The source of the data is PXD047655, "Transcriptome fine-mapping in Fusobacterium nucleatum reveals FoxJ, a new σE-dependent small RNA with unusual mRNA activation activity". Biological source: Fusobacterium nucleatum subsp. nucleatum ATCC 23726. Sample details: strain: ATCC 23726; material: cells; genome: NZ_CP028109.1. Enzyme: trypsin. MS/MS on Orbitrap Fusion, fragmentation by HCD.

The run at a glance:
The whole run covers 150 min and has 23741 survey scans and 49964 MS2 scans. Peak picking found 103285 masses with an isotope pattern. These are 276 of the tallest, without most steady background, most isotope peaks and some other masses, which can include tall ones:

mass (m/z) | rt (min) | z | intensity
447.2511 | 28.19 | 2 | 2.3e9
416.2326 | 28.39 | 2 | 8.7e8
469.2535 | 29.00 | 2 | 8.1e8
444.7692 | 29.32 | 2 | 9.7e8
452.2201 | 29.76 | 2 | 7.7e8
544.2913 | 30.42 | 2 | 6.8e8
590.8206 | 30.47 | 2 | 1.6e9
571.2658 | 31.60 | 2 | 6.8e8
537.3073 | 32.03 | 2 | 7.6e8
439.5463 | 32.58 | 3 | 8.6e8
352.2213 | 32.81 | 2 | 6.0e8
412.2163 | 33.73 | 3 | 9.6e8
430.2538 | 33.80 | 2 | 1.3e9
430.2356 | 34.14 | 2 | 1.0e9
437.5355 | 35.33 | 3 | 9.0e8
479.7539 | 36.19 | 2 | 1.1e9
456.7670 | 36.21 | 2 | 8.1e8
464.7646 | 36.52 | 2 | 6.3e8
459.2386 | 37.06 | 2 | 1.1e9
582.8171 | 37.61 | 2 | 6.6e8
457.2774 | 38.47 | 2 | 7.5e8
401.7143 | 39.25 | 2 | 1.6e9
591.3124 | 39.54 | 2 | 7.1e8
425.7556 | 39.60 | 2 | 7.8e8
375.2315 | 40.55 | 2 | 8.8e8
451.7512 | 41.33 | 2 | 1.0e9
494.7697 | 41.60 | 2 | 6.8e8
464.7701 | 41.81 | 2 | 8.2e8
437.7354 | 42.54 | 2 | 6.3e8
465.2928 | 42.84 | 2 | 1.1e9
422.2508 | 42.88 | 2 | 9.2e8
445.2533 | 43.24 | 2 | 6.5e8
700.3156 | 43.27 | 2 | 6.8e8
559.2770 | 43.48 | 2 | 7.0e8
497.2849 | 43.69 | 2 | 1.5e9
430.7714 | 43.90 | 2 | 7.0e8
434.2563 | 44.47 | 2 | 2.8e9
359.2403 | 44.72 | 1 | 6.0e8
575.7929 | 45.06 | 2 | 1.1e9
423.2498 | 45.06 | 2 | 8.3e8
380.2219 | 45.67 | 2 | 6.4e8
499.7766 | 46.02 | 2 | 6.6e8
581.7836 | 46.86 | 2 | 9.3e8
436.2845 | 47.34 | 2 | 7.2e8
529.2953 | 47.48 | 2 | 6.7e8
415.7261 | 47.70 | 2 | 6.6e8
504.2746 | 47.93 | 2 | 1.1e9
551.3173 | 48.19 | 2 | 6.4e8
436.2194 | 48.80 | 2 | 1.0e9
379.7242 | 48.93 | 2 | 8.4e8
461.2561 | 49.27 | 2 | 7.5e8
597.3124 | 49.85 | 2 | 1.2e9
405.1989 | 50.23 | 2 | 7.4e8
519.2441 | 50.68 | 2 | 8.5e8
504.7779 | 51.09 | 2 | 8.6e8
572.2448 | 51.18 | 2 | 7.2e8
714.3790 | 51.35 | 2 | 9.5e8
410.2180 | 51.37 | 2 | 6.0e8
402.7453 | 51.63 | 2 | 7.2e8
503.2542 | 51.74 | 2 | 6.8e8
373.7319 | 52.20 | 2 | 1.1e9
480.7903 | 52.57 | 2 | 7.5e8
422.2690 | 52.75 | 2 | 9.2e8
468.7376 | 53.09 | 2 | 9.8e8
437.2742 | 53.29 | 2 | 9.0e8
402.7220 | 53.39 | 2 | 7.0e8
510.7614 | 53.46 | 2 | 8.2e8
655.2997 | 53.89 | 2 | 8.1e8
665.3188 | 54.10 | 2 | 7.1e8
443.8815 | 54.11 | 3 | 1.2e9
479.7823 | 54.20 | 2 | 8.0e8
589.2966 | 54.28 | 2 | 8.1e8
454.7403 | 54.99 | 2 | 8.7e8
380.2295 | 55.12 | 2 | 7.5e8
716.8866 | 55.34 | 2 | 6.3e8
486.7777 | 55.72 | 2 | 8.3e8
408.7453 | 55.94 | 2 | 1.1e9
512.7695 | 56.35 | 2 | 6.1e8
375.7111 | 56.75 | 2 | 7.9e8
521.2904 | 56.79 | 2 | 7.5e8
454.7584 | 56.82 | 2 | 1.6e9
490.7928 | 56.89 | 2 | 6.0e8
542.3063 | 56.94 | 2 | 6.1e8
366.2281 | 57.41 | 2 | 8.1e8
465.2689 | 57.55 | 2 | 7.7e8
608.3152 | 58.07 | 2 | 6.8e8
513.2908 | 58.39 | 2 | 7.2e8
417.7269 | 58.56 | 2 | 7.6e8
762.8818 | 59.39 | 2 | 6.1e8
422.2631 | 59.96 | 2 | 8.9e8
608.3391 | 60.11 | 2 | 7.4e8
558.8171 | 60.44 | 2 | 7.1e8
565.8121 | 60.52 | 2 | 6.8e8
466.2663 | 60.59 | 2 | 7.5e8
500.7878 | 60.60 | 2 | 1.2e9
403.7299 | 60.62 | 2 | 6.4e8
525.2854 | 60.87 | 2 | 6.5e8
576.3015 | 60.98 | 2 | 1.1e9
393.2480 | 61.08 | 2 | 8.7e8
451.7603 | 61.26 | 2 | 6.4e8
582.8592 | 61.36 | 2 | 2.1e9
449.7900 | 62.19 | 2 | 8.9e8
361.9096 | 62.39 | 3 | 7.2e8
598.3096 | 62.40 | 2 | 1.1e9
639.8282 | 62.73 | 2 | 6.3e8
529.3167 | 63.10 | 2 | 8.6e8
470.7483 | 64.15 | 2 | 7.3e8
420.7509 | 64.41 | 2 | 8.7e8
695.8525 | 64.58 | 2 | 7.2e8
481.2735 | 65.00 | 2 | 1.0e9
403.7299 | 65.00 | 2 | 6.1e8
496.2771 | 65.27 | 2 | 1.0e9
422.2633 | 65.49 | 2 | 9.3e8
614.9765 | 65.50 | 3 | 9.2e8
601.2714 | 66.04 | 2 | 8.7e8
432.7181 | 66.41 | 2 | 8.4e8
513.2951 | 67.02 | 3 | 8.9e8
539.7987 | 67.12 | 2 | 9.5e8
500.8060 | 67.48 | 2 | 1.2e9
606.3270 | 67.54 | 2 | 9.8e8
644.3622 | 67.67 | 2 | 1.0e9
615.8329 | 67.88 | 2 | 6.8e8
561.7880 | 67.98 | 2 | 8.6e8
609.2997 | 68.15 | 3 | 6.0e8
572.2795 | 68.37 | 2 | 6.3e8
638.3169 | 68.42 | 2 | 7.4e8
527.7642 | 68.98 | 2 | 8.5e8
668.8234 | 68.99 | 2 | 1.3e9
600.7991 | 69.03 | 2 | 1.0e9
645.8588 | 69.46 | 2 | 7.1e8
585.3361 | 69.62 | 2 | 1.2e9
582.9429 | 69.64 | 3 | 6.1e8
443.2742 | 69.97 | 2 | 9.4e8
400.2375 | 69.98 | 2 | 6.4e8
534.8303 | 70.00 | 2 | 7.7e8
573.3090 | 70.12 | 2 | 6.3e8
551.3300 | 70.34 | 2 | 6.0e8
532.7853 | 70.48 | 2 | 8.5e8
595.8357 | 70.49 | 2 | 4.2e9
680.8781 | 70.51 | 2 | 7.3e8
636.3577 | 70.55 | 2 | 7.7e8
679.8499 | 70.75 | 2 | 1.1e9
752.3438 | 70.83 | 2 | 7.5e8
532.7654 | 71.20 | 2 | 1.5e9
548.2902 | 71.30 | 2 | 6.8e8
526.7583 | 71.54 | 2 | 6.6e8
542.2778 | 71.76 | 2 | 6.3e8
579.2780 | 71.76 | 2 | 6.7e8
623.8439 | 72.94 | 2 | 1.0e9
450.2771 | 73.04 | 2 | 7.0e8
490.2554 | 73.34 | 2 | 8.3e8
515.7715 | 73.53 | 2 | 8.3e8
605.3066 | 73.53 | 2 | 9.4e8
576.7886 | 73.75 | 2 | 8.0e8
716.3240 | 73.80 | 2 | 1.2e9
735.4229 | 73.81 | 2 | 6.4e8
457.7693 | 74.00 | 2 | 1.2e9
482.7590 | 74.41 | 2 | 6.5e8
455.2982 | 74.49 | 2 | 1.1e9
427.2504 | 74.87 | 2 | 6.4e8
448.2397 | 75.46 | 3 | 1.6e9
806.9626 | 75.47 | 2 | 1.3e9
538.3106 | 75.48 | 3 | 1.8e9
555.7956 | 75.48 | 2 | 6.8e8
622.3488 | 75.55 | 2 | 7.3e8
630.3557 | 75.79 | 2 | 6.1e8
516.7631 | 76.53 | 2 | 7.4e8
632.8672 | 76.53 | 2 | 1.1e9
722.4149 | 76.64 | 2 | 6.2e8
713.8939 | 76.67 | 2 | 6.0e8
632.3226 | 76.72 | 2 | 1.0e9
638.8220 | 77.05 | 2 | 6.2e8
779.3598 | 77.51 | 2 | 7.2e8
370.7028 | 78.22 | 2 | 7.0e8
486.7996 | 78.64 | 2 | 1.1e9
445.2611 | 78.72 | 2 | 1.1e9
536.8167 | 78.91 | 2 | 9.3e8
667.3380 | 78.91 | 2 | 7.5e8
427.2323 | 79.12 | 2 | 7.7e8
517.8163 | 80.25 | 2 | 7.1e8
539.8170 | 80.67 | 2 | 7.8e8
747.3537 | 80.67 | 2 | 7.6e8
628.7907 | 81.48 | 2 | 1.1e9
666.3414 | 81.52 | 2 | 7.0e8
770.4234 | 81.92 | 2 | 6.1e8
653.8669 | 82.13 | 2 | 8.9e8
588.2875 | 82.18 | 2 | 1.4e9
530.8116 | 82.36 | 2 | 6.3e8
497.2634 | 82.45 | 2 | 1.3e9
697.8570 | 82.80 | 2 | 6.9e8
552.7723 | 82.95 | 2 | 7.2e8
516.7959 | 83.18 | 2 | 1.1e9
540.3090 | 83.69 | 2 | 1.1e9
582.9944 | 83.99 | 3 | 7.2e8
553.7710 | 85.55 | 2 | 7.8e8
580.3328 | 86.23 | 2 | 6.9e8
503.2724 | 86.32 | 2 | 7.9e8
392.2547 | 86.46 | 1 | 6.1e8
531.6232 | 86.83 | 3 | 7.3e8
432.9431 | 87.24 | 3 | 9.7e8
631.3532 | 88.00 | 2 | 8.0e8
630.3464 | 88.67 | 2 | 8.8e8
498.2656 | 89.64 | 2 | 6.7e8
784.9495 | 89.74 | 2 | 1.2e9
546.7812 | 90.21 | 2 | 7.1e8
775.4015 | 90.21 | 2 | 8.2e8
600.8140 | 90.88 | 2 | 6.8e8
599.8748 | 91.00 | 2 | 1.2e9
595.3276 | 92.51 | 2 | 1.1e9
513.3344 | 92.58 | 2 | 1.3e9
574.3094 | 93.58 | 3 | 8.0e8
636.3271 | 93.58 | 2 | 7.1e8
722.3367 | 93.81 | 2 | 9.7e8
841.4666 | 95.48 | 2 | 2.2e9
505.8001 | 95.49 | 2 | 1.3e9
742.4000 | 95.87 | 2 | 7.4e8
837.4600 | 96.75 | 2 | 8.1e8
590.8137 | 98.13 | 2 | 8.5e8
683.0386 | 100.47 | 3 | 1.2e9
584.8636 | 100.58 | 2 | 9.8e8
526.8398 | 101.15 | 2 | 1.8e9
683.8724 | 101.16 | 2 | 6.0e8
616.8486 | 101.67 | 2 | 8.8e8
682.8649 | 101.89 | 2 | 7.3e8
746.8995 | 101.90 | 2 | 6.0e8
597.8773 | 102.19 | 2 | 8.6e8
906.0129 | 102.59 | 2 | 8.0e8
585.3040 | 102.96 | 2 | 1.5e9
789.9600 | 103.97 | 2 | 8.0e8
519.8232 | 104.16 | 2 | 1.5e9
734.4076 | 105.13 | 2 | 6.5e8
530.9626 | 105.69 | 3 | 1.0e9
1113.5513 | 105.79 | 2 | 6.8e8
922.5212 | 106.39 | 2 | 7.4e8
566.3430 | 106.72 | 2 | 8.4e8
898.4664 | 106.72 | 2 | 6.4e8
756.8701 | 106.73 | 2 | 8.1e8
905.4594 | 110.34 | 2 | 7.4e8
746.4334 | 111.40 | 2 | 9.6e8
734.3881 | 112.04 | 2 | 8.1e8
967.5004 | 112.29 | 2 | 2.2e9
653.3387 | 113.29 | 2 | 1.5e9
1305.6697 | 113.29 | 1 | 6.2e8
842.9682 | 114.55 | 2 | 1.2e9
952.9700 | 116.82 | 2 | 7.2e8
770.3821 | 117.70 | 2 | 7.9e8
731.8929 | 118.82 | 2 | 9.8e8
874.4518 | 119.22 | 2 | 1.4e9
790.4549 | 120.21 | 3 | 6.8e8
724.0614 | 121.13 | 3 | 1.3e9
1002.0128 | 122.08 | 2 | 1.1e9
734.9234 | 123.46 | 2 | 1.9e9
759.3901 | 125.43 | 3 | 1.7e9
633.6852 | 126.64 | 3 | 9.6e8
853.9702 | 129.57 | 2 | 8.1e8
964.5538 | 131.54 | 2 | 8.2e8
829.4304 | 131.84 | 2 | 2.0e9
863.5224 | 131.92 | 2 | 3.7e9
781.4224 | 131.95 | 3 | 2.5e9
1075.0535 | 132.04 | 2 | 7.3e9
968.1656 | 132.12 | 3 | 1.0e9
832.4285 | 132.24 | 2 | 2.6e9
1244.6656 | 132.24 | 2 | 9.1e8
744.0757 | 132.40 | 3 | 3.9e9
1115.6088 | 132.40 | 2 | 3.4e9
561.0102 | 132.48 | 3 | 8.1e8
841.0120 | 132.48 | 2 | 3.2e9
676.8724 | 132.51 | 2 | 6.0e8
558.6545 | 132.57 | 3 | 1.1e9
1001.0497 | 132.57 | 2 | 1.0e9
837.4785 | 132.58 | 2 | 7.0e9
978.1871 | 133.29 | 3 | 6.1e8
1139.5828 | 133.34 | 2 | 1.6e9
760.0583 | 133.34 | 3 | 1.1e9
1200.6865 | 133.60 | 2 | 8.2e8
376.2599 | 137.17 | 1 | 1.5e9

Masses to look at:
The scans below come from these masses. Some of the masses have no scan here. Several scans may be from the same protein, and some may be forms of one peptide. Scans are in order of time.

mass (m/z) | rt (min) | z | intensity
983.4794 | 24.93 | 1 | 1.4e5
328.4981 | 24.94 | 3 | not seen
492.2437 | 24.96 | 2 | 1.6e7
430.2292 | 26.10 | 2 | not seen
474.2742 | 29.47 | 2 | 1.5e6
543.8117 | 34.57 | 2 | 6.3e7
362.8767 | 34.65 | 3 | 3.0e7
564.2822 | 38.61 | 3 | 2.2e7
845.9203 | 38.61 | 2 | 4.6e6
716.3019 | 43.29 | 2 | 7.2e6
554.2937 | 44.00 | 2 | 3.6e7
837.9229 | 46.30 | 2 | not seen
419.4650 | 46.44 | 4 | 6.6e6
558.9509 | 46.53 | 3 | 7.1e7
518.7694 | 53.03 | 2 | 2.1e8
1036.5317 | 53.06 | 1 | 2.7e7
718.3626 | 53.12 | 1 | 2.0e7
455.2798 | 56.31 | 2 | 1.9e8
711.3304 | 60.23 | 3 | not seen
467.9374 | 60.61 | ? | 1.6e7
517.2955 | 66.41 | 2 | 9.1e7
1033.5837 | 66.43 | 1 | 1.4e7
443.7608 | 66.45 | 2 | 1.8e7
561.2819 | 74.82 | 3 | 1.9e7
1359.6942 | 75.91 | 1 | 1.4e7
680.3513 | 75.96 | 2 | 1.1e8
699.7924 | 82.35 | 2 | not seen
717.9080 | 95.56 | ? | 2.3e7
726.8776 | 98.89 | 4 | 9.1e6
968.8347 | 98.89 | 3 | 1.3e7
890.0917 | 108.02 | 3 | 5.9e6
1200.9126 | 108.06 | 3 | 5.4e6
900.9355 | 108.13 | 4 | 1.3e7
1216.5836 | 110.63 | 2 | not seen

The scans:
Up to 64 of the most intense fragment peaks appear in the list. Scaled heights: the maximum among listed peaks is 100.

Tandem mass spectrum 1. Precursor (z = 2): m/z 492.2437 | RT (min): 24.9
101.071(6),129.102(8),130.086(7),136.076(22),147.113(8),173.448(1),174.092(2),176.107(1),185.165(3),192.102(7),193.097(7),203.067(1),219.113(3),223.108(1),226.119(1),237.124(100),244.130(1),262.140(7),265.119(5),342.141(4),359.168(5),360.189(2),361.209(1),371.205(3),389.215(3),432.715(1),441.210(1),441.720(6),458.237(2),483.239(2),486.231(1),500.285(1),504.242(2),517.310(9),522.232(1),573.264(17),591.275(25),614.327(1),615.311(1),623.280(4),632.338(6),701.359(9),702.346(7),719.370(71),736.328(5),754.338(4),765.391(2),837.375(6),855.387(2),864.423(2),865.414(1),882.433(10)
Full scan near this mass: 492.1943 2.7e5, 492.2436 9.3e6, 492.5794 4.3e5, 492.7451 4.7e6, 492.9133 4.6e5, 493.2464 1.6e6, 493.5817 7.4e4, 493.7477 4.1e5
Fragment ions: y1 +K 147.113, y2 +D 262.140, y3 +V 361.209, y4 +R 517.310, y5 +D 632.338, y6 +S 719.370, y6(2+) 360.189, y7 +Y 882.433, y7(2+) 441.720, b2 +TY 265.119, b5 +SDR 623.280, b7 +VD 837.375, y1-18 129.102, y1-17 130.086, y2-18 244.130, y4-17 500.285, y5-18 614.327, y5-17 615.311, y6-18 701.359, y6-17 702.346, y7-18 864.423, y7-17 865.414, y7-18(2+) 432.715, a2 237.124, precursor-18(2+) 483.239, int(SD) 203.067, int(SDR) 359.168, int(DRV) 371.205, int(SDRV) 458.237, int(DRVD) 486.231, int(YSDR) 522.232, Imm-Y 136.076
Top hit: TYSDRVDK
Probability correct: 99%
Not ruled out: n/a

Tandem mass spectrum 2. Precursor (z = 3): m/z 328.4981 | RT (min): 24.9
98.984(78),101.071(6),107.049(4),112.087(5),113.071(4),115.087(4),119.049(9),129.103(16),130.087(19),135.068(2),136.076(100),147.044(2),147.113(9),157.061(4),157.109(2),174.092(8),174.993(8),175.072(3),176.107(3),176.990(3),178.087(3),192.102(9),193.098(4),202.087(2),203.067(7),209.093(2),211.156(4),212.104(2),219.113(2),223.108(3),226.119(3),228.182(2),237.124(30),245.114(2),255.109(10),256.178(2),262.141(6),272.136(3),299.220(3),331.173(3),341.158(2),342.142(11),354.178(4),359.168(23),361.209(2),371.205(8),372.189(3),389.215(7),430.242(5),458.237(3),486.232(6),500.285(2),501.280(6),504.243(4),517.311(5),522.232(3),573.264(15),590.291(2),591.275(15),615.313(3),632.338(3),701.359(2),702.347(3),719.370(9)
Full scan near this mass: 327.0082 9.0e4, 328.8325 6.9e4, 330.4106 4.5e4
The same neutral mass as scan 1, in a different charge state and at about the same time. The peaks in common include that scan's y1, y2, y3, y4, y5 and y6.
Fragment ions: y1 +K 147.113, y2 +D 262.141, y3 +V 361.209, y4 +R 517.311, y5 +D 632.338, y6 +S 719.370, y1-18 129.103, y1-17 130.087, y2-17 245.114, y4-17 500.285, y5-17 615.313, y6-18 701.359, y6-17 702.347, a2 237.124, int(SDR-18) 341.158, int(SDR) 359.168, int(DRV) 371.205, int(SDRV) 458.237, int(DRVD) 486.232, int(YSDR) 522.232, Imm-R-17 112.087, Imm-Y 136.076
Top hit: TYSDRVDK
Probability correct: 99%
Not ruled out: n/a

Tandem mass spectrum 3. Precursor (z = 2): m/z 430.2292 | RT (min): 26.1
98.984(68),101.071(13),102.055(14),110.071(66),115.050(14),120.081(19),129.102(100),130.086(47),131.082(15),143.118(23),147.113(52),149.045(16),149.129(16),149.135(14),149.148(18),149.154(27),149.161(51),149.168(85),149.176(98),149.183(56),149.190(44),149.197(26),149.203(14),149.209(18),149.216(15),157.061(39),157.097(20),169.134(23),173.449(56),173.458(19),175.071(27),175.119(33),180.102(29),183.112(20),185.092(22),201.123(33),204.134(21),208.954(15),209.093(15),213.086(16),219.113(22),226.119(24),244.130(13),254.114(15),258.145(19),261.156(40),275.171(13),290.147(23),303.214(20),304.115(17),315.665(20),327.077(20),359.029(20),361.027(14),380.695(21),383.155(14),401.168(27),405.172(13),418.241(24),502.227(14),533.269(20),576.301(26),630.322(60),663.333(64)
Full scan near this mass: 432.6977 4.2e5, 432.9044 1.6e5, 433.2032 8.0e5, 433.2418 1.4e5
Fragment ions: y1 +K 147.113, y2 +N 261.156, y5 +SEV 576.301, y6 +S 663.333, y7(2+) +P 380.695, y1-18 129.102, y1-17 130.086, y2-17 244.130, a2 169.134, Imm-E 102.055
Top hit: VPSSEVNK
Probability correct: 99%
Not ruled out: n/a

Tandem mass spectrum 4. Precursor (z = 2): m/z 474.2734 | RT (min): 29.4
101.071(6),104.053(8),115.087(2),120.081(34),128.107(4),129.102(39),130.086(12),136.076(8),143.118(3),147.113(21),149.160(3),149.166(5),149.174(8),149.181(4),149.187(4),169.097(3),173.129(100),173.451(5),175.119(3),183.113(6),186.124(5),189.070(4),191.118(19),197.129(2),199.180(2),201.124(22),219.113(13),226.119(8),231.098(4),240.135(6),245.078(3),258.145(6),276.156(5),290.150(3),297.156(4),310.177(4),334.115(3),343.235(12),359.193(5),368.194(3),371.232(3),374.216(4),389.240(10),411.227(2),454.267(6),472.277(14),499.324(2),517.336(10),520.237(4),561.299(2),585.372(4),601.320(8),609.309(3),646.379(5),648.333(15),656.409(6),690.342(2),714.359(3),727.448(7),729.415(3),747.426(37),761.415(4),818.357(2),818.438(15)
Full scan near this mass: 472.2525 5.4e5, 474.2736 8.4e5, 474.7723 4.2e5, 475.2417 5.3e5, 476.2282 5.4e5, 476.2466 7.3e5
Fragment ions: y1 +K 147.113, y2 +E 276.156, y3 +L 389.240, y4 +K 517.336, y5 +E 646.379, y6 +T 747.426, y6(2+) 374.216, b2 +TV 201.124, y1-18 129.102, y1-17 130.086, y2-18 258.145, y3-18 371.232, y4-18 499.324, y6-18 729.415, b2-18 183.113, a2 173.129, int(TE) 231.098, int(TEK) 359.193, int(TEKL) 472.277
Top hit: TVTEKLEK
Probability correct: 99%
Not ruled out: n/a

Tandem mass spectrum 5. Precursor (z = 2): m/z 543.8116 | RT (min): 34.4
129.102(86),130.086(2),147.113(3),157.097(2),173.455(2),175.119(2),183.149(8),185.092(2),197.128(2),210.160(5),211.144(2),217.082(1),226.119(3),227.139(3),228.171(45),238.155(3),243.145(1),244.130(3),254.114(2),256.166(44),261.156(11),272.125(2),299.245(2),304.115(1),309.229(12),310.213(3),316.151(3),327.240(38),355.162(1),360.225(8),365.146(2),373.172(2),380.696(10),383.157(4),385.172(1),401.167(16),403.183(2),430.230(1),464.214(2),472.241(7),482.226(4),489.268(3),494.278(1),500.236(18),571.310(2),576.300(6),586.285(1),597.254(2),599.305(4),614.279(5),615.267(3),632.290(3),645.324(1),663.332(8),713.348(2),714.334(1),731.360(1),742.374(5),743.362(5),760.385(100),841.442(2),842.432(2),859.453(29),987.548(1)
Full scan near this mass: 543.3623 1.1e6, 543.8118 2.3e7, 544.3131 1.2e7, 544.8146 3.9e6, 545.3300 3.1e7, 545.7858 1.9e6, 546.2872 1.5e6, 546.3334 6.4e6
Compared with scan 3, this peptide measures about 227.16 Da heavier. The peaks in common include scan 3's y1, y2, y5, y6 and y7(2+).
Fragment ions: y1 +K 147.113, y2 +N 261.156, y3 +V 360.225, y4 +E 489.268, y5 +S 576.300, y6 +S 663.332, y7 +P 760.385, y7(2+) 380.696, y8 +V 859.453, y8(2+) 430.230, y9 +K 987.548, y9(2+) 494.278, b2 +VK 228.171, b3 +V 327.240, b5(2+) +PS 256.166, y1-18 129.102, y1-17 130.086, y2-18 243.145, y2-17 244.130, y4-17 472.241, y6-18 645.324, y7-18 742.374, y7-17 743.362, y8-18 841.442, y8-17 842.432, b2-18 210.160, b2-17 211.144, b3-18 309.229, b3-17 310.213, a3 299.245, int(PS-28) 157.097, int(PS) 185.092, int(VP) 197.128, int(SE) 217.082, int(PSS-18) 254.114, int(PSS) 272.125, int(SSE) 304.115, int(SEV) 316.151, int(PSSE) 401.167, int(SSEV) 403.183, int(PSSEV) 500.236, int(PSSEVN) 614.279
Top hit: VKVPSSEVNK
Probability correct: 99%
Not ruled out: n/a

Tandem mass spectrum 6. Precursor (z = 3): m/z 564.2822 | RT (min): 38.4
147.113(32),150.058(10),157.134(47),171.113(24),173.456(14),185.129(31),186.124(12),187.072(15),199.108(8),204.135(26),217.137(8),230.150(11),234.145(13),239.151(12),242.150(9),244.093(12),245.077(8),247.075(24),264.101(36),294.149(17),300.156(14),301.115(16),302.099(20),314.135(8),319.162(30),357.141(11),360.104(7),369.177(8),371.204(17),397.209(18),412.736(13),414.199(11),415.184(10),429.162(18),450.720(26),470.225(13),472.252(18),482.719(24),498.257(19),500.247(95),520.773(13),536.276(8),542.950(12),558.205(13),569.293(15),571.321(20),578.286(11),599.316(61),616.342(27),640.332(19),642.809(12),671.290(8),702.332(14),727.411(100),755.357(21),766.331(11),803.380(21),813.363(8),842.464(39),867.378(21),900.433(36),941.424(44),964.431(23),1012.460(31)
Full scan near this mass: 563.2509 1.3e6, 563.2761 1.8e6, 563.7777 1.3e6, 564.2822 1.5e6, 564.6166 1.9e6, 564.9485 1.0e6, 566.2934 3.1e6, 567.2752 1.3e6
Fragment ions: y1 +K 147.113, y2 +M(ox) 294.149, y4 +EL 536.276, y6 +DD 766.331, y7 +T 867.378, y8 +P 964.431, y8(2+) 482.719, b3 +VRD 371.204, b4 +E 500.247, b5 +V 599.316, b6 +K 727.411, b7(2+) +P 412.736, b9(2+) +TD 520.773, b10(2+) +D 578.286, b11(2+) +E 642.809, y2-64 230.150, y6-64 702.332, y7-64 803.380, y8-64 900.433, y8-64(2+) 450.720, b2-17 239.151, a4 472.252, a5 571.321, precursor-64(3+) 542.950, int(PTD) 314.135, int(DDE) 360.104, int(PTDD) 429.162, int(PTDDE) 558.205, int(PTDDEL) 671.290
Top hit: VRDEVKPTDDELM(ox)K
Probability correct: 99%
Not ruled out: n/a

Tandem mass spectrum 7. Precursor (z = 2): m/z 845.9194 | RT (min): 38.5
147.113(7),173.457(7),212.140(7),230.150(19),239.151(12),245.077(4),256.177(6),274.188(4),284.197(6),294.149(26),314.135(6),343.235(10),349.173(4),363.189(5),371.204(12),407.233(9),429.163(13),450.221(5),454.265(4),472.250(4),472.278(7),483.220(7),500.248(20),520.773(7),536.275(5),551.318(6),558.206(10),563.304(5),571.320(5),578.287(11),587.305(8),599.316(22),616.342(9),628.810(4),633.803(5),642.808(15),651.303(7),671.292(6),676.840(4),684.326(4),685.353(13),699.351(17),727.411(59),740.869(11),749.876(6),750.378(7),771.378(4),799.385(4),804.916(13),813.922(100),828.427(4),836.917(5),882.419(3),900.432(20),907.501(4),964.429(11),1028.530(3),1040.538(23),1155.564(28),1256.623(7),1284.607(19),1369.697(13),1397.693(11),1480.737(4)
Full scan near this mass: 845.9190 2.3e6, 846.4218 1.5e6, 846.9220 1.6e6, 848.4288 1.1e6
The same neutral mass as scan 6, in a different charge state and at about the same time. Recurring here: scan 6's b6, b9(2+), b10(2+), b11(2+), y1, y2, y4 and y8.
Fragment ions: y1 +K 147.113, y2 +M(ox) 294.149, y3 +L 407.233, y4 +E 536.275, y5 +D 651.303, y8 +PTD 964.429, b2 +VR 256.177, b3 +D 371.204, b4 +E 500.248, b5 +V 599.316, b6 +K 727.411, b9 +PTD 1040.538, b9(2+) 520.773, b10 +D 1155.564, b10(2+) 578.287, b11 +E 1284.607, b11(2+) 642.808, b12 +L 1397.693, b12(2+) 699.351, y2-64 230.150, y3-64 343.235, y4-64 472.278, y5-64 587.305, y8-64 900.432, y9-64 1028.530, b2-17 239.151, b4-17 483.220, b8-18 907.501, b11-18(2+) 633.803, b13-64 1480.737, a4 472.250, a5 571.320, a12 1369.697, precursor-64(2+) 813.922, precursor-18(2+) 836.917, int(DE) 245.077, int(PTD) 314.135, int(PTDD) 429.163, int(EVKP) 454.265, int(PTDDE) 558.206, int(PTDDEL) 671.292
Top hit: VRDEVKPTDDELM(ox)K
Probability correct: 99%
Not ruled out: n/a

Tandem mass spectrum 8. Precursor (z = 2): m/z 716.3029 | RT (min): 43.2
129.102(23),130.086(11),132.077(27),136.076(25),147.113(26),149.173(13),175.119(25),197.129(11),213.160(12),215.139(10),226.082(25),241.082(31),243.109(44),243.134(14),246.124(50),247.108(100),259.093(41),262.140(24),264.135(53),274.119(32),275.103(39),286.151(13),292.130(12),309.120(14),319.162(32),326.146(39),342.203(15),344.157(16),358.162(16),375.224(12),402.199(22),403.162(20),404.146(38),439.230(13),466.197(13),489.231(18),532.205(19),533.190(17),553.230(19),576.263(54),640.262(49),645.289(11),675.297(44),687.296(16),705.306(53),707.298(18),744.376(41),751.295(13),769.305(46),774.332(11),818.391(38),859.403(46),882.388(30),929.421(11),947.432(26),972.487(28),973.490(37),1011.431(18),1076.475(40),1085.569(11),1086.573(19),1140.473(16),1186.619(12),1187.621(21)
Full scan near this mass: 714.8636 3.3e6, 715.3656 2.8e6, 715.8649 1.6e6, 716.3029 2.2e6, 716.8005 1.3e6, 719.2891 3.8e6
Fragment ions: y1 +K 147.113, y2 +D 262.140, y3 +G 319.162, y4 +M(ox) 466.197, y5 +S 553.230, y6 +S 640.262, y7 +E 769.305, y8 +L 882.388, y9 +E 1011.431, y10 +E 1140.473, b2 +QY 292.130, y1-18 129.102, y1-17 130.086, y4-64 402.199, y5-64 489.231, y6-64 576.263, y7-64 705.306, y7-18 751.295, y8-64 818.391, y9-64 947.432, y10-64 1076.475, b2-18 274.119, b2-17 275.103, b3-18 403.162, b3-17 404.146, b4-18 532.205, b4-17 533.190, b5-18 645.289, b6-18 774.332, a2 264.135, precursor-18(2+) 707.298, Imm-Y 136.076
Top hit: QYEELESSM(ox)GDK
Probability correct: 99%
Not ruled out: n/a

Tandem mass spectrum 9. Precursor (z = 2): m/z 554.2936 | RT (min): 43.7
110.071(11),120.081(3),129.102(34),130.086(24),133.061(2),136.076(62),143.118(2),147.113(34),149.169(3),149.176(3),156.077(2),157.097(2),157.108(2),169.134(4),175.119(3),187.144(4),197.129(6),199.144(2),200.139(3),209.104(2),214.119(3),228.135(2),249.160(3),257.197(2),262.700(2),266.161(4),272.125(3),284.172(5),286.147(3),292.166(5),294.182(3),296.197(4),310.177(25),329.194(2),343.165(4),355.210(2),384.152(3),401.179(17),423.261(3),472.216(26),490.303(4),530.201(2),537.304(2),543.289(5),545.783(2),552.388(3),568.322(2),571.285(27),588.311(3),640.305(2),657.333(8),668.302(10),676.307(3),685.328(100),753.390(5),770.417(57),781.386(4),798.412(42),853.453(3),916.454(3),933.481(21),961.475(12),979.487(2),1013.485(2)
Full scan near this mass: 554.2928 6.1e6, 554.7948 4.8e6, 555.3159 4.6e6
Fragment ions: y1 +K 147.113, y2 +Y 310.177, y3 +L 423.261, y4 +N 537.304, b3 +RED 401.179, b4 +A 472.216, b5 +V 571.285, b6 +N 685.328, b6(2+) 343.165, b7 +L 798.412, b8 +Y 961.475, y1-18 129.102, y1-17 130.086, y2-18 292.166, b3-17 384.152, b6-17 668.302, b7-17 781.386, a5 543.289, a6 657.333, a7 770.417, a8 933.481, precursor-17(2+) 545.783, int(NL-28) 200.139, int(VN) 214.119, int(NL) 228.135, Imm-Y 136.076
Top hit: REDAVNLYK
Probability correct: 99%
Not ruled out: n/a

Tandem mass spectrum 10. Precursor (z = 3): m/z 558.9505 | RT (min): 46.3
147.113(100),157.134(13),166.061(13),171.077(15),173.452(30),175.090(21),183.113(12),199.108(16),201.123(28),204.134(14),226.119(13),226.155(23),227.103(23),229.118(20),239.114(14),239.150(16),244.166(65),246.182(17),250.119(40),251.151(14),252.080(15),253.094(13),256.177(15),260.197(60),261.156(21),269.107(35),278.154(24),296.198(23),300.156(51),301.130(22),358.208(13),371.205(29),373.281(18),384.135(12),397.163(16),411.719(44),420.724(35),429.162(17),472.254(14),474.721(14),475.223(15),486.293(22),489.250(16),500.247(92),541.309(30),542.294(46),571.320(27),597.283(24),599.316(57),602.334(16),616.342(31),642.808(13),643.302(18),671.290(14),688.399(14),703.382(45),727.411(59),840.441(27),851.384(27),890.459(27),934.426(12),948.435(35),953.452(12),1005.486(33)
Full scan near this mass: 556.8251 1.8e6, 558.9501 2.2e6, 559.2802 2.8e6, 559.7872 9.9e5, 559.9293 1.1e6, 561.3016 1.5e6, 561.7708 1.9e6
Compared with scan 7, the neutral mass is about 15.99 Da lighter. The peaks in common include that scan's b2, b3, b4, b5, b6, b11(2+) and y1. Shifted by that mass: that scan's y2 to 278.154, y8 to 948.435.
Fragment ions: y1 +K 147.113, y2 +M 278.154, y7 851.384, y8 +P 948.435, y8(2+) 474.721, b2 +VR 256.177, b3 +D 371.205, b4 +E 500.247, b5 +V 599.316, b6 +K 727.411, b11(2+) 642.808, b2-17 239.150, a4 472.254, a5 571.320, int(PTDD) 429.162, int(PTDDEL) 671.290, y8(2+) iso1 475.223
Top hit: VRDEVKPTDDELMK
Probability correct: 99%
Not ruled out: n/a
Probably co-isolated: NYHTLMNPK [z=2] - y2 244.166, y3 358.208, y4 489.250, y5 602.334, y6 703.382, y7 840.441

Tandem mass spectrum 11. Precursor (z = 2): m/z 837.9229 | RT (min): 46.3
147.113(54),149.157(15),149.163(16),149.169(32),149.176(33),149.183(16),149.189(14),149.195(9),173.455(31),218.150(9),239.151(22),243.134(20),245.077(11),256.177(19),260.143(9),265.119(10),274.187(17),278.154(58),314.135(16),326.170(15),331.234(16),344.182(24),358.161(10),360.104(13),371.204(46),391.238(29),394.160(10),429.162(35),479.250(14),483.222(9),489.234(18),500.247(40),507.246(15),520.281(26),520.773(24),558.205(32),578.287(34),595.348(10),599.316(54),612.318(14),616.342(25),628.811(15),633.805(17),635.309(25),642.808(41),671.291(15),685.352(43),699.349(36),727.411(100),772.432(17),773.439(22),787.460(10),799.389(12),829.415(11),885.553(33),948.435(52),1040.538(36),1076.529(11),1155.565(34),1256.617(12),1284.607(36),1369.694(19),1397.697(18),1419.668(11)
Same neutral mass as scan 10, at another charge and at about the same time. The peaks in common include that scan's b3, b4, b5, b6, b11(2+), y1, y2 and y8.
Fragment ions: y1 +K 147.113, y2 +M 278.154, y3 +L 391.238, y4 +E 520.281, y5 +D 635.309, y8 +PTD 948.435, y9 +K 1076.529, y12 +DEV 1419.668, b2 +VR 256.177, b3 +D 371.204, b4 +E 500.247, b5 +V 599.316, b6 +K 727.411, b9 +PTD 1040.538, b9(2+) 520.773, b10 +D 1155.565, b10(2+) 578.287, b11 +E 1284.607, b11(2+) 642.808, b12 +L 1397.697, b12(2+) 699.349, y2-18 260.143, b2-17 239.151, b4-17 483.222, b11-18(2+) 633.805, a11 1256.617, a12 1369.694, precursor-17(2+) 829.415, int(EL) 243.134, int(DE) 245.077, int(PTD) 314.135, int(DEL) 358.161, int(DDE) 360.104, int(PTDD) 429.162, int(PTDDE) 558.205, int(PTDDEL) 671.291
Top hit: VRDEVKPTDDELMK
Probability correct: 99%
Not ruled out: n/a

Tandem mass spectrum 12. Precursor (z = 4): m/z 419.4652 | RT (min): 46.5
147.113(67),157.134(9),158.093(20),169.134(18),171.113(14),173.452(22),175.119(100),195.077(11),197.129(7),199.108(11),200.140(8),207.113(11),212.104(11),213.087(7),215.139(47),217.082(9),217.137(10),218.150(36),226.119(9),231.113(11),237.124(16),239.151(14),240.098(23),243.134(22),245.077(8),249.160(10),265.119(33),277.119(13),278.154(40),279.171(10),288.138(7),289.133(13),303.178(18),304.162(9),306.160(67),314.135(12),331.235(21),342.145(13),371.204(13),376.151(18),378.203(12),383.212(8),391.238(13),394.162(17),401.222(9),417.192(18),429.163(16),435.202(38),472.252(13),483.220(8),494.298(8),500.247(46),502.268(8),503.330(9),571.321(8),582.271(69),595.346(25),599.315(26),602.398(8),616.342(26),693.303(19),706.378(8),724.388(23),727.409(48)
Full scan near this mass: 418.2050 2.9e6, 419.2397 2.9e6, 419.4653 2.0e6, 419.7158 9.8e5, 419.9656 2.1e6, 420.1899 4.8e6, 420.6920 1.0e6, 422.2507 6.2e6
The same neutral mass as scan 11, in a different charge state and at about the same time. Shared peaks include that scan's b3, b4, b5, b6, y1, y2 and y3.
Fragment ions: y1 +K 147.113, y2 +M 278.154, y3 +L 391.238, b3 +VRD 371.204, b4 +E 500.247, b5 +V 599.315, b6 +K 727.409, y4-18 502.268, y7-18(2+) 417.192, b2-17 239.151, b4-17 483.220, a4 472.252, a5 571.321, int(PTD) 314.135, int(PTDD) 429.163
Top hit: VRDEVKPTDDELMK
Probability correct: 99%
Not ruled out: n/a

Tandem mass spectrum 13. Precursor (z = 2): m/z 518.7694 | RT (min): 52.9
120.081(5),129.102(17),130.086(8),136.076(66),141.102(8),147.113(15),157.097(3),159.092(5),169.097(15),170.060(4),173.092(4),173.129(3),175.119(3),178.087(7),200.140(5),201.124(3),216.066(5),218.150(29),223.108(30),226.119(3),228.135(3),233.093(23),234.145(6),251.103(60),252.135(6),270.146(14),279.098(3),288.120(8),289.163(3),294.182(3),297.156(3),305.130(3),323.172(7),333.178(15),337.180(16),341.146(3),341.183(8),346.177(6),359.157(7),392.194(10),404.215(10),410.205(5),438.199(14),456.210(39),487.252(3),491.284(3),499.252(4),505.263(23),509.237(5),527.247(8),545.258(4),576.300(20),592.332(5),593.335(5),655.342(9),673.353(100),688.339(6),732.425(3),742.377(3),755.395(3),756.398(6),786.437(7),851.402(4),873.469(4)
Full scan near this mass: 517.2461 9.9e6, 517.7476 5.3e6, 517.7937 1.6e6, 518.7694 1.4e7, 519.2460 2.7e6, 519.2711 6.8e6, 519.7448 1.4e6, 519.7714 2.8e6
Fragment ions: y1 +K 147.113, y2 +A 218.150, y3 +D 333.178, y4 +A 404.215, y5 +T 505.263, y6 +A 576.300, y7 +P 673.353, y7(2+) 337.180, y8 +I 786.437, y9 +S 873.469, b2 +YS 251.103, y1-18 129.102, y1-17 130.086, y2-18 200.140, y2-17 201.124, y5-18 487.252, y7-18 655.342, b2-18 233.093, b3-18 346.177, a2 223.108, int(PA-28) 141.102, int(PA) 169.097, int(AT) 173.092, int(PAT-18) 252.135, int(PAT) 270.146, int(TAD) 288.120, int(PATA) 341.183, int(ATAD) 359.157, int(PATAD) 456.210, int(PATADA) 527.247, Imm-Y 136.076
Top hit: YSIPATADAK
Probability correct: 99%
Not ruled out: n/a

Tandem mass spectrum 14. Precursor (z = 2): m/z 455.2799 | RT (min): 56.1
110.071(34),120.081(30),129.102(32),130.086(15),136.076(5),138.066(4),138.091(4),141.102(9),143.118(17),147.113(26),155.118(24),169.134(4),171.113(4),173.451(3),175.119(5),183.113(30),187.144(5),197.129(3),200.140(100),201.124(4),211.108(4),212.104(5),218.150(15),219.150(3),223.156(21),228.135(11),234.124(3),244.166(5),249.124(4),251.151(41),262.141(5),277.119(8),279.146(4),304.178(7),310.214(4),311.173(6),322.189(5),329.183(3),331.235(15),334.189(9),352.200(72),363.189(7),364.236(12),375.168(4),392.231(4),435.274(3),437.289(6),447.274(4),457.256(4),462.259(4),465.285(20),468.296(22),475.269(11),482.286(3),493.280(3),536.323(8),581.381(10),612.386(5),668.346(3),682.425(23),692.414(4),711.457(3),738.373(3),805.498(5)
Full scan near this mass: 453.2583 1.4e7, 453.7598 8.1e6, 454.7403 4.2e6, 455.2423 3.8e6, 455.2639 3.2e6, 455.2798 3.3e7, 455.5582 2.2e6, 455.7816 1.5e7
Fragment ions: y1 +K 147.113, y2 +A 218.150, y3 +I 331.235, y4 +H 468.296, y5 +L 581.381, y6 +T 682.425, b2 +NL 228.135, b3 +T 329.183, b6 +LHI 692.414, y1-18 129.102, y1-17 130.086, y2-17 201.124, b2-17 211.108, b3-18 311.173, a2 200.140, int(HIA) 322.189, int(TLH-18) 334.189, int(TLH) 352.200, int(LHI) 364.236, int(LHIA) 435.274, int(LTLH) 465.285, Imm-H 110.071
Top hit: NLTLHIAK
Probability correct: 99%
Not ruled out: n/a

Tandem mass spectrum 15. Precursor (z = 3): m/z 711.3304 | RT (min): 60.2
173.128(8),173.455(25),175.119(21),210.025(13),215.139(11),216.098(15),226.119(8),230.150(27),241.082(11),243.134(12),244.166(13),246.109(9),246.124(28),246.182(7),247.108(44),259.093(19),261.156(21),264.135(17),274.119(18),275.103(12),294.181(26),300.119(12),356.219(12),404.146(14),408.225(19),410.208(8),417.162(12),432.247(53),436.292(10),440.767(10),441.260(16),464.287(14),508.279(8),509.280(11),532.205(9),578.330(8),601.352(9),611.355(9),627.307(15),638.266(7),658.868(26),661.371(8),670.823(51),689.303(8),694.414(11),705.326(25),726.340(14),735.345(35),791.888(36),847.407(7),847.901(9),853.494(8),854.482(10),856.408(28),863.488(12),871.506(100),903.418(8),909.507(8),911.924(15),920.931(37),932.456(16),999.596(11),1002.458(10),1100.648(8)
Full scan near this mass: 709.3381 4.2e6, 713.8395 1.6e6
Fragment ions: y1 +R 175.119, y6 863.488, y6(2+) 432.247, y10(2+) 627.307, y11(2+) +S 670.823, y12(2+) +E 735.345, y13(2+) +L 791.888, y14(2+) +E 856.408, y15(2+) +E 920.931, y16(2+) +Y 1002.458, y12-18(2+) 726.340, y14-18(2+) 847.407, y14-17(2+) 847.901, y15-18(2+) 911.924, b2-18 274.119, b2-17 275.103, b3-17 404.146, b4-18 532.205, a2 264.135, precursor-18(3+) 705.326
Top hit: QYEELESSMGDKEQFRR
Probability correct: 99%
Not ruled out: n/a

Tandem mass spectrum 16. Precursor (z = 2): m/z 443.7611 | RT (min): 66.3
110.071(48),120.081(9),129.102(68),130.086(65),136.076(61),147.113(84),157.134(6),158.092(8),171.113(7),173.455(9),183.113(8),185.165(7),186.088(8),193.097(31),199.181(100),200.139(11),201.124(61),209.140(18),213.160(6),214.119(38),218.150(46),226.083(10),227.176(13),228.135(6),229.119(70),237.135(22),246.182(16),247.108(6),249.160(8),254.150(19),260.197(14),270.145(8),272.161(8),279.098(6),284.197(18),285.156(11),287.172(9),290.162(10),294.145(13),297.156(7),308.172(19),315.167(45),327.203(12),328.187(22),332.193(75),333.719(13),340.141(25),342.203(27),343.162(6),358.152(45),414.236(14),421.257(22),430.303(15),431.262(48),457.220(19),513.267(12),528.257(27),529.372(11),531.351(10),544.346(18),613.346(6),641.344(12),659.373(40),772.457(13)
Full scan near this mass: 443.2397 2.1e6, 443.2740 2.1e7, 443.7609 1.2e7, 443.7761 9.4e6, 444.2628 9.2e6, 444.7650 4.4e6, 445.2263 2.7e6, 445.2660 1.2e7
Fragment ions: y1 +K 147.113, y2 +V 246.182, y4 +AL 430.303, y5 +V 529.372, y6(2+) +H 333.719, b3 +GYH 358.152, b4 +V 457.220, b5 +A 528.257, b6 +L 641.344, y1-18 129.102, y1-17 130.086, b3-18 340.141, a2 193.097, a6 613.346, int(VAL) 284.197, int(HVA) 308.172, int(HVAL) 421.257, Imm-H 110.071, Imm-Y 136.076
Top hit: GYHVALVK
Probability correct: 99%
Not ruled out: n/a

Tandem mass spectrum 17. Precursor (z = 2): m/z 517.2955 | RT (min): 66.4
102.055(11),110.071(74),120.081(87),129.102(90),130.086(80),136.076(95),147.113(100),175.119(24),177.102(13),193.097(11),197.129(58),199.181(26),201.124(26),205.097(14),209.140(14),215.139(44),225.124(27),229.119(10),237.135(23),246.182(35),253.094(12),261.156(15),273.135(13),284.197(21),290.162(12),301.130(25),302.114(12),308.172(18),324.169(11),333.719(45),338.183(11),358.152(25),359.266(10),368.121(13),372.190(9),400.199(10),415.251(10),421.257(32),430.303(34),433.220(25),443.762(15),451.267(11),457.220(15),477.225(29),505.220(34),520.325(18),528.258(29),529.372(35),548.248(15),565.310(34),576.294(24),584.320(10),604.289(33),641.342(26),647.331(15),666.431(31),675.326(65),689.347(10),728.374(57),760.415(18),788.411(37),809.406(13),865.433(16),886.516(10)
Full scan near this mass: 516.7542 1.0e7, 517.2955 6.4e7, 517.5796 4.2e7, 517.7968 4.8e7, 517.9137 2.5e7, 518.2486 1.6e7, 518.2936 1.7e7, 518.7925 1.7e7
Relative to scan 16, the neutral mass is about 147.07 Da heavier. The peaks in common include that scan's y1, y2, y4, y5 and y6(2+). Shifted by that mass: scan 16's b3 to 505.220 (b4 here), b4 to 604.289 (b5 here), b5 to 675.326 (b6 here), b6 to 788.411 (b7 here).
Fragment ions: y1 +K 147.113, y2 +V 246.182, y3 +L 359.266, y4 +A 430.303, y5 +V 529.372, y6 +H 666.431, y6(2+) 333.719, y7(2+) +Y 415.251, y8 +G 886.516, y8(2+) 443.762, b2 +FG 205.097, b4 +YH 505.220, b5 +V 604.289, b6 +A 675.326, b7 +L 788.411, y1-18 129.102, y1-17 130.086, a2 177.102, a4 477.225, a5 576.294, a6 647.331, a7 760.415, int(HV-28) 209.140, int(HV) 237.135, int(YH-28) 273.135, int(VAL) 284.197, int(YH) 301.130, int(HVA) 308.172, int(GYH) 358.152, int(YHV) 400.199, int(HVAL) 421.257, int(GYHV) 457.220, Imm-H 110.071, Imm-F 120.081, Imm-Y 136.076
Top hit: FGYHVALVK
Probability correct: 99%
Not ruled out: n/a
Probably co-isolated: ELGGVDDHYNLYR [z=3] - y1 175.119, y2 338.183, y3 451.267, y4 565.310, y5 728.374, y6 865.433

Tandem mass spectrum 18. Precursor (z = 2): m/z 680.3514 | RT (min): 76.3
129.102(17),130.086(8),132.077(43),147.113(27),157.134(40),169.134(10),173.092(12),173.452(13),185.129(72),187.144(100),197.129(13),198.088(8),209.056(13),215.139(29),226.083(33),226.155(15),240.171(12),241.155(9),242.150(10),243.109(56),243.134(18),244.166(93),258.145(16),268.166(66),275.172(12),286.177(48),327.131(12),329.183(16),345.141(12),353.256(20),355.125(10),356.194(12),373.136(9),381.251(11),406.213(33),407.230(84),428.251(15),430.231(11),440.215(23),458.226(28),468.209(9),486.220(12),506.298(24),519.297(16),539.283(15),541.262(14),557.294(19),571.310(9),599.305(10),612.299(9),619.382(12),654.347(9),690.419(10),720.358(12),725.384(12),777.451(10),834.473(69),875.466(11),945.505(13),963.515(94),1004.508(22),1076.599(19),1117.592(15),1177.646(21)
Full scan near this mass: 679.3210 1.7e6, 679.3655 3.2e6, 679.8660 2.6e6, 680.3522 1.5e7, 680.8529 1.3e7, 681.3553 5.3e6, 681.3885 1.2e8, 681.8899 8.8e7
Fragment ions: y1 +K 147.113, y2 +Q 275.172, y3 +M 406.213, y4 +L 519.297, y7 +ENL 875.466, y8 +E 1004.508, y9 +I 1117.592, b2 +NQ 243.109, b3 +I 356.194, y1-18 129.102, y1-17 130.086, y2-17 258.145, b2-17 226.083, b4-17 468.209
Top hit: NQIEENLLMQK
Probability correct: 99%
Not ruled out: n/a

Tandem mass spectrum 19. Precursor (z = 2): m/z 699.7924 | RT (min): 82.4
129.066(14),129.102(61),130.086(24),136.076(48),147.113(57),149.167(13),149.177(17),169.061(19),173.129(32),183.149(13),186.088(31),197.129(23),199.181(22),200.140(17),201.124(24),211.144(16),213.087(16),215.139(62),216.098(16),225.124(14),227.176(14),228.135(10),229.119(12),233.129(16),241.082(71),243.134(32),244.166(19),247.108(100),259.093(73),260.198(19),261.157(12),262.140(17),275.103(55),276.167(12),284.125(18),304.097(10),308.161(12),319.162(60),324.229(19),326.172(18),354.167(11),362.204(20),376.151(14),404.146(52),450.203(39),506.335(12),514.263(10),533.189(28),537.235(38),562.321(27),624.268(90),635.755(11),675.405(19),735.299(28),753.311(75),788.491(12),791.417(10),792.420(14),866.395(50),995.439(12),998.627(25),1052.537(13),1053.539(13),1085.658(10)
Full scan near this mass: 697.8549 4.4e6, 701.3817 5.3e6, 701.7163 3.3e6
Against scan 8, the neutral mass is about 33.02 Da lighter. The peaks in common include that scan's y1, y2 and y3.
Fragment ions: y1 +K 147.113, y2 +D 262.140, y3 +G 319.162, y4 +M 450.203, y5 +S 537.235, y6 +S 624.268, y7 +E 753.311, y8 +L 866.395, y9 +E 995.439, b2 +(pyro)-QY 275.103, b3 +E 404.146, b4 +E 533.189, y1-18 129.102, y1-17 130.086, y7-18 735.299, a2 247.108, a3 376.151, int(EL-28) 215.139, int(EL-18) 225.124, int(EE-18) 241.082, int(EL) 243.134, int(EE) 259.093, int(MGD) 304.097, Imm-Y 136.076
Top hit: (pyro)-QYEELESSMGDK
Probability correct: 99%
Not ruled out: n/a
Probably co-isolated: GQQSPIIISITNK [z=2] - b2 186.088, y2 261.157, y3 362.204, y5 562.321, y6 675.405, y7 788.491, y9 998.627, y10 1085.658

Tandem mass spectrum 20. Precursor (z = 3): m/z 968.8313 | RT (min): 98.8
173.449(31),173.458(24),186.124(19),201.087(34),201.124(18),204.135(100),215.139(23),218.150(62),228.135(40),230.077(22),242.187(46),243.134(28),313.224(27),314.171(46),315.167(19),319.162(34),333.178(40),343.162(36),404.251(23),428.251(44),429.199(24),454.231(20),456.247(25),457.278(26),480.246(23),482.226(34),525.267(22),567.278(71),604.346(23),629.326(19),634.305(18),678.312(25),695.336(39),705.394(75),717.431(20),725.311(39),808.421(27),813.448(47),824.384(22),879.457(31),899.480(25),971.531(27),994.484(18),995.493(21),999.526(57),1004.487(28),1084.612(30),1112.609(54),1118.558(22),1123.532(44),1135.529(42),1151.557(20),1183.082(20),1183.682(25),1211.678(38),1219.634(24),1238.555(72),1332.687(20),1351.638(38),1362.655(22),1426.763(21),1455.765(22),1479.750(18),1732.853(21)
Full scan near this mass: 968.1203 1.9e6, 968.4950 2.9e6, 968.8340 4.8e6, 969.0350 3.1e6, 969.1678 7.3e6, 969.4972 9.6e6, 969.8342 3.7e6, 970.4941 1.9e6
Fragment ions: y2 +AK 218.150, y3 +D 333.178, y4 +F 480.246, y5 +S 567.278, y6 +Q 695.336, y7 +I 808.421, y8 +A 879.457, y9 +D 994.484, y10 +E 1123.532, y11 +D 1238.555, y12 +I 1351.638, b2 +IK 242.187, b3 +A 313.224, b4 +D 428.251, b9 899.480, y2-17 201.124, y3-18 315.167, y6-17 678.312, int(IEA) 314.171, int(LND) 343.162, int(ADIE) 429.199, y9 iso1 995.493
Top hit: IKADIEAGTLALNDKIDEDAIQSFDAK
Probability correct: 99%
Not ruled out: n/a
Probably co-isolated: LTREEAIWLVNEYDGK [z=2] - y2 204.135, b2 215.139, y3 319.162, y4 482.226, b5 629.326, y6 725.311, b7 813.448, y7 824.384, b8 999.526, b9 1112.609, b10 1211.678, b14 1732.853

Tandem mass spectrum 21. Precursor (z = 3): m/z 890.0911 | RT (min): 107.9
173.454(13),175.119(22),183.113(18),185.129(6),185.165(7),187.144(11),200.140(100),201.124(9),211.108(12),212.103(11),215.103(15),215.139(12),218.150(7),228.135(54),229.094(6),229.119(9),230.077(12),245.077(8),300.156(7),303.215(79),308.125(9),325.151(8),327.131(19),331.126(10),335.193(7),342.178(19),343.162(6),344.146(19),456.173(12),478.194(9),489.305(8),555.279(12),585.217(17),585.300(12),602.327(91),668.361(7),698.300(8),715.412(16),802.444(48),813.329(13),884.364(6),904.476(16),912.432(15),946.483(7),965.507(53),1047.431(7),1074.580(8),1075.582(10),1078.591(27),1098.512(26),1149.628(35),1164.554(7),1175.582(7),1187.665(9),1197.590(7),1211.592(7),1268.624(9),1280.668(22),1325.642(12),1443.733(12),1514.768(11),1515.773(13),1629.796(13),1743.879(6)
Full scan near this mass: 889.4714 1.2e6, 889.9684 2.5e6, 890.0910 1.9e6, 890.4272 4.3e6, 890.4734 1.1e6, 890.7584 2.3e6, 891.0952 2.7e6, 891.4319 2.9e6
Fragment ions: y1 +R 175.119, y2 +K 303.215, y5 +PSD 602.327, y6 +I 715.412, y7 +S 802.444, y8 +Y 965.507, y9 +L 1078.591, y10 +A 1149.628, y11 +M 1280.668, y12 +Y 1443.733, y13 +A 1514.768, y14 +D 1629.796, b2 +NI 228.135, b3 +N 342.178, y5-17 585.300, b2-17 211.108, b3-17 325.151, a2 200.140, int(SI-18) 183.113, int(AL) 185.129, int(SI) 201.124, int(NP) 212.103, int(ID) 229.119, int(ND) 230.077, int(DE) 245.077, int(IDA) 300.156, int(PND) 327.131, int(PNDE) 456.173, int(PNDEE) 585.217, int(PNDEEI) 698.300, y13 iso1 1515.773
Top hit: NINPNDEEIDAYMALYSIPSDKR
Probability correct: 99%
Not ruled out: n/a

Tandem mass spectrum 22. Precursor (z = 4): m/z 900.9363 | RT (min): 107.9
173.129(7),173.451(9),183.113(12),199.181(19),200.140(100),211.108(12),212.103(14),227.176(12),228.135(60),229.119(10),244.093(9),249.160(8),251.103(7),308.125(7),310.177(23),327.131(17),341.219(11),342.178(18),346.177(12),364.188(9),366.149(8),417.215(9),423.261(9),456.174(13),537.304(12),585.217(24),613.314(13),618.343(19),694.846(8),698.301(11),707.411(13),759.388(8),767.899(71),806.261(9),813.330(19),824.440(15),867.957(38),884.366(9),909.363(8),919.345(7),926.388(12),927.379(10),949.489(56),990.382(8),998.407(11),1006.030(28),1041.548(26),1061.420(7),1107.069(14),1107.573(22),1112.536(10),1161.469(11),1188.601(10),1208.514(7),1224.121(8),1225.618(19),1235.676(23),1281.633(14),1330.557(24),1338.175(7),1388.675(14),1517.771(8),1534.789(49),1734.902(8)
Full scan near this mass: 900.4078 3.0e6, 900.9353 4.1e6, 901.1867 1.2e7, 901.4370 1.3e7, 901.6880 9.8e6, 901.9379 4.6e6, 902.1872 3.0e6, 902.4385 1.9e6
Compared with scan 21, this peptide measures about 932.46 Da heavier. Shared peaks include scan 21's b2 and b3. Shifted by that mass: that scan's y1 to 1107.573 (y9 here), y2 to 1235.676 (y10 here), y5 to 1534.789 (y13 here), y7 to 1734.902 (y15 here).
Fragment ions: y2 +YK 310.177, y3 +L 423.261, y4 +N 537.304, y6 +AV 707.411, y9 +RED 1107.573, y10 +K 1235.676, y10(2+) 618.343, y13 +PSD 1534.789, y13(2+) 767.899, y14(2+) +I 824.440, y15 +S 1734.902, y15(2+) 867.957, y16(2+) +Y 949.489, y17(2+) +L 1006.030, y18(2+) +A 1041.548, y19(2+) +M 1107.069, y20(2+) +Y 1188.601, y21(2+) +A 1224.121, y22(2+) +D 1281.633, y23(2+) +I 1338.175, b2 +NI 228.135, b3 +N 342.178, b8 926.388, y13-17 1517.771, y13-17(2+) 759.388, b2-17 211.108, b8-17 909.363, b11-17 1208.514, a2 200.140, int(NP) 212.103, int(ID) 229.119, int(YS) 251.103, int(PND) 327.131, int(LYS-18) 346.177, int(LYS) 364.188, int(AYM) 366.149, int(PNDE) 456.174, int(PNDEE) 585.217, int(PNDEEI) 698.301
Top hit: NINPNDEEIDAYMALYSIPSDKREDAVNLYK
Probability correct: 99%
Not ruled out: n/a

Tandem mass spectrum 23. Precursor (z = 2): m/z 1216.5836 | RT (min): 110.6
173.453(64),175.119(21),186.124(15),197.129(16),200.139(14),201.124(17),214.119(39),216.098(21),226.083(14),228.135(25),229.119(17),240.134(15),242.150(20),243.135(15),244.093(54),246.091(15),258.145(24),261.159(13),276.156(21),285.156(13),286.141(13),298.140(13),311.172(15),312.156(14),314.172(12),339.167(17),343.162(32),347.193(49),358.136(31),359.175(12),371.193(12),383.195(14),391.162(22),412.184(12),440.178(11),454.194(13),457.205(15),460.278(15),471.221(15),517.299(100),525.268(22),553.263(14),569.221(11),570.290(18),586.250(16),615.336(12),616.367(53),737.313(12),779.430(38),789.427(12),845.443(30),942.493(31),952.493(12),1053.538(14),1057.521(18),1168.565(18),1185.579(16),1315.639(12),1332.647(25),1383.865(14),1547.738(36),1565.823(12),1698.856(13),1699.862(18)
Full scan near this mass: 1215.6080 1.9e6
Fragment ions: y2 +EK 276.156, y3 +A 347.193, y4 +L 460.278, y5 +G 517.299, y6 +V 616.367, y7 +Y 779.430, y8 +Y 942.493, y9 +D 1057.521, y10 +Q 1185.579, y11 +F 1332.647, y13 +SQ 1547.738, b2 +VN 214.119, b3 +E 343.162, b4 +N 457.205, b5 +L 570.290, y2-18 258.145, b4-17 440.178, b5-17 553.263, a2 186.124, int(NL-28) 200.139, int(SI) 201.124, int(SQ) 216.098, int(NE-18) 226.083, int(NL) 228.135, int(LD) 229.119, int(GLA) 242.150, int(NE) 244.093, int(LAE) 314.172, int(NEN) 358.136, int(GLAE) 371.193, int(FQD) 391.162, int(NENL) 471.221
Top hit: VNENLDSISQFQDYYVGLAEK
Probability correct: 99%
Not ruled out: n/a

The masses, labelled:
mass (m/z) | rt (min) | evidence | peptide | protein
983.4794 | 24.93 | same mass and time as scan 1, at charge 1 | TYSDRVDK | peptidylprolyl isomerase (D5RBS6)
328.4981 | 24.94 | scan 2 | TYSDRVDK | peptidylprolyl isomerase (D5RBS6)
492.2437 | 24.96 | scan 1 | TYSDRVDK | peptidylprolyl isomerase (D5RBS6)
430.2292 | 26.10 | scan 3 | VPSSEVNK | peptidylprolyl isomerase (D5RBS6)
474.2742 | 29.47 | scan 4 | TVTEKLEK | peptidylprolyl isomerase (D5RBS6)
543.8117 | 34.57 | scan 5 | VKVPSSEVNK | peptidylprolyl isomerase (D5RBS6)
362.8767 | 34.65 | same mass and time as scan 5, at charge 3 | VKVPSSEVNK | peptidylprolyl isomerase (D5RBS6)
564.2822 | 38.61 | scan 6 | VRDEVKPTDDELM(ox)K | peptidylprolyl isomerase (D5RBS6)
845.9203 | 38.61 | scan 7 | VRDEVKPTDDELM(ox)K | peptidylprolyl isomerase (D5RBS6)
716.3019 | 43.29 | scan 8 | QYEELESSM(ox)GDK | peptidylprolyl isomerase (D5RBS6)
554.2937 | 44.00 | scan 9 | REDAVNLYK | peptidylprolyl isomerase (D5RBS6)
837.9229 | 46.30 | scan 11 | VRDEVKPTDDELMK | peptidylprolyl isomerase (D5RBS6)
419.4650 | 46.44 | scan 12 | VRDEVKPTDDELMK | peptidylprolyl isomerase (D5RBS6)
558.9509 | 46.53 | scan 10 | VRDEVKPTDDELMK | peptidylprolyl isomerase (D5RBS6)
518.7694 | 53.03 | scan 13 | YSIPATADAK | peptidylprolyl isomerase (D5RBS6)
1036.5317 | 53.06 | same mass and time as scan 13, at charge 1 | YSIPATADAK | peptidylprolyl isomerase (D5RBS6)
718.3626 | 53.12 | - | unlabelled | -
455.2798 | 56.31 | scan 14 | NLTLHIAK | peptidylprolyl isomerase (D5RBS6)
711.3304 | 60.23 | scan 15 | QYEELESSMGDKEQFRR | peptidylprolyl isomerase (D5RBS6)
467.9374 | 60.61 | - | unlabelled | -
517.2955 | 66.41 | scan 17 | FGYHVALVK | peptidylprolyl isomerase (D5RBS6)
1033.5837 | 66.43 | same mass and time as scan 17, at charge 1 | FGYHVALVK | peptidylprolyl isomerase (D5RBS6)
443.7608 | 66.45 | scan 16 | GYHVALVK | peptidylprolyl isomerase (D5RBS6)
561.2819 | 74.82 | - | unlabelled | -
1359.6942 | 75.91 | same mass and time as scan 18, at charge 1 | NQIEENLLMQK | peptidylprolyl isomerase (D5RBS6)
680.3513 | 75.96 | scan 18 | NQIEENLLMQK | peptidylprolyl isomerase (D5RBS6)
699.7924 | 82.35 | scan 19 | (pyro)-QYEELESSMGDK | peptidylprolyl isomerase (D5RBS6)
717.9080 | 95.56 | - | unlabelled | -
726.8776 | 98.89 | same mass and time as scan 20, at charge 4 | IKADIEAGTLALNDKIDEDAIQSFDAK | peptidylprolyl isomerase (D5RBS6)
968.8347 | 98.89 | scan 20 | IKADIEAGTLALNDKIDEDAIQSFDAK | peptidylprolyl isomerase (D5RBS6)
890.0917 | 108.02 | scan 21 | NINPNDEEIDAYMALYSIPSDKR | peptidylprolyl isomerase (D5RBS6)
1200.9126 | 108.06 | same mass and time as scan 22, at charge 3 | NINPNDEEIDAYMALYSIPSDKREDAVNLYK | peptidylprolyl isomerase (D5RBS6)
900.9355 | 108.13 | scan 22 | NINPNDEEIDAYMALYSIPSDKREDAVNLYK | peptidylprolyl isomerase (D5RBS6)
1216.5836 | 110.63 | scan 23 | VNENLDSISQFQDYYVGLAEK | peptidylprolyl isomerase (D5RBS6)

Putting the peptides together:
- Scans 1, 2, 3, 4, 5, 6, 7, 8, 9, 10, 11, 12, 13, 14, 15, 16, 17, 18, 19, 20, 21, 22 and 23: 17 peptides of peptidylprolyl isomerase (HMPREF0397_0661, D5RBS6). These scans cover residues 68-75, 90-97, 101-127, 141-151, 159-189, 281-315, 324-333, 416-424, 447-454 and 458-484 of its 563 residues.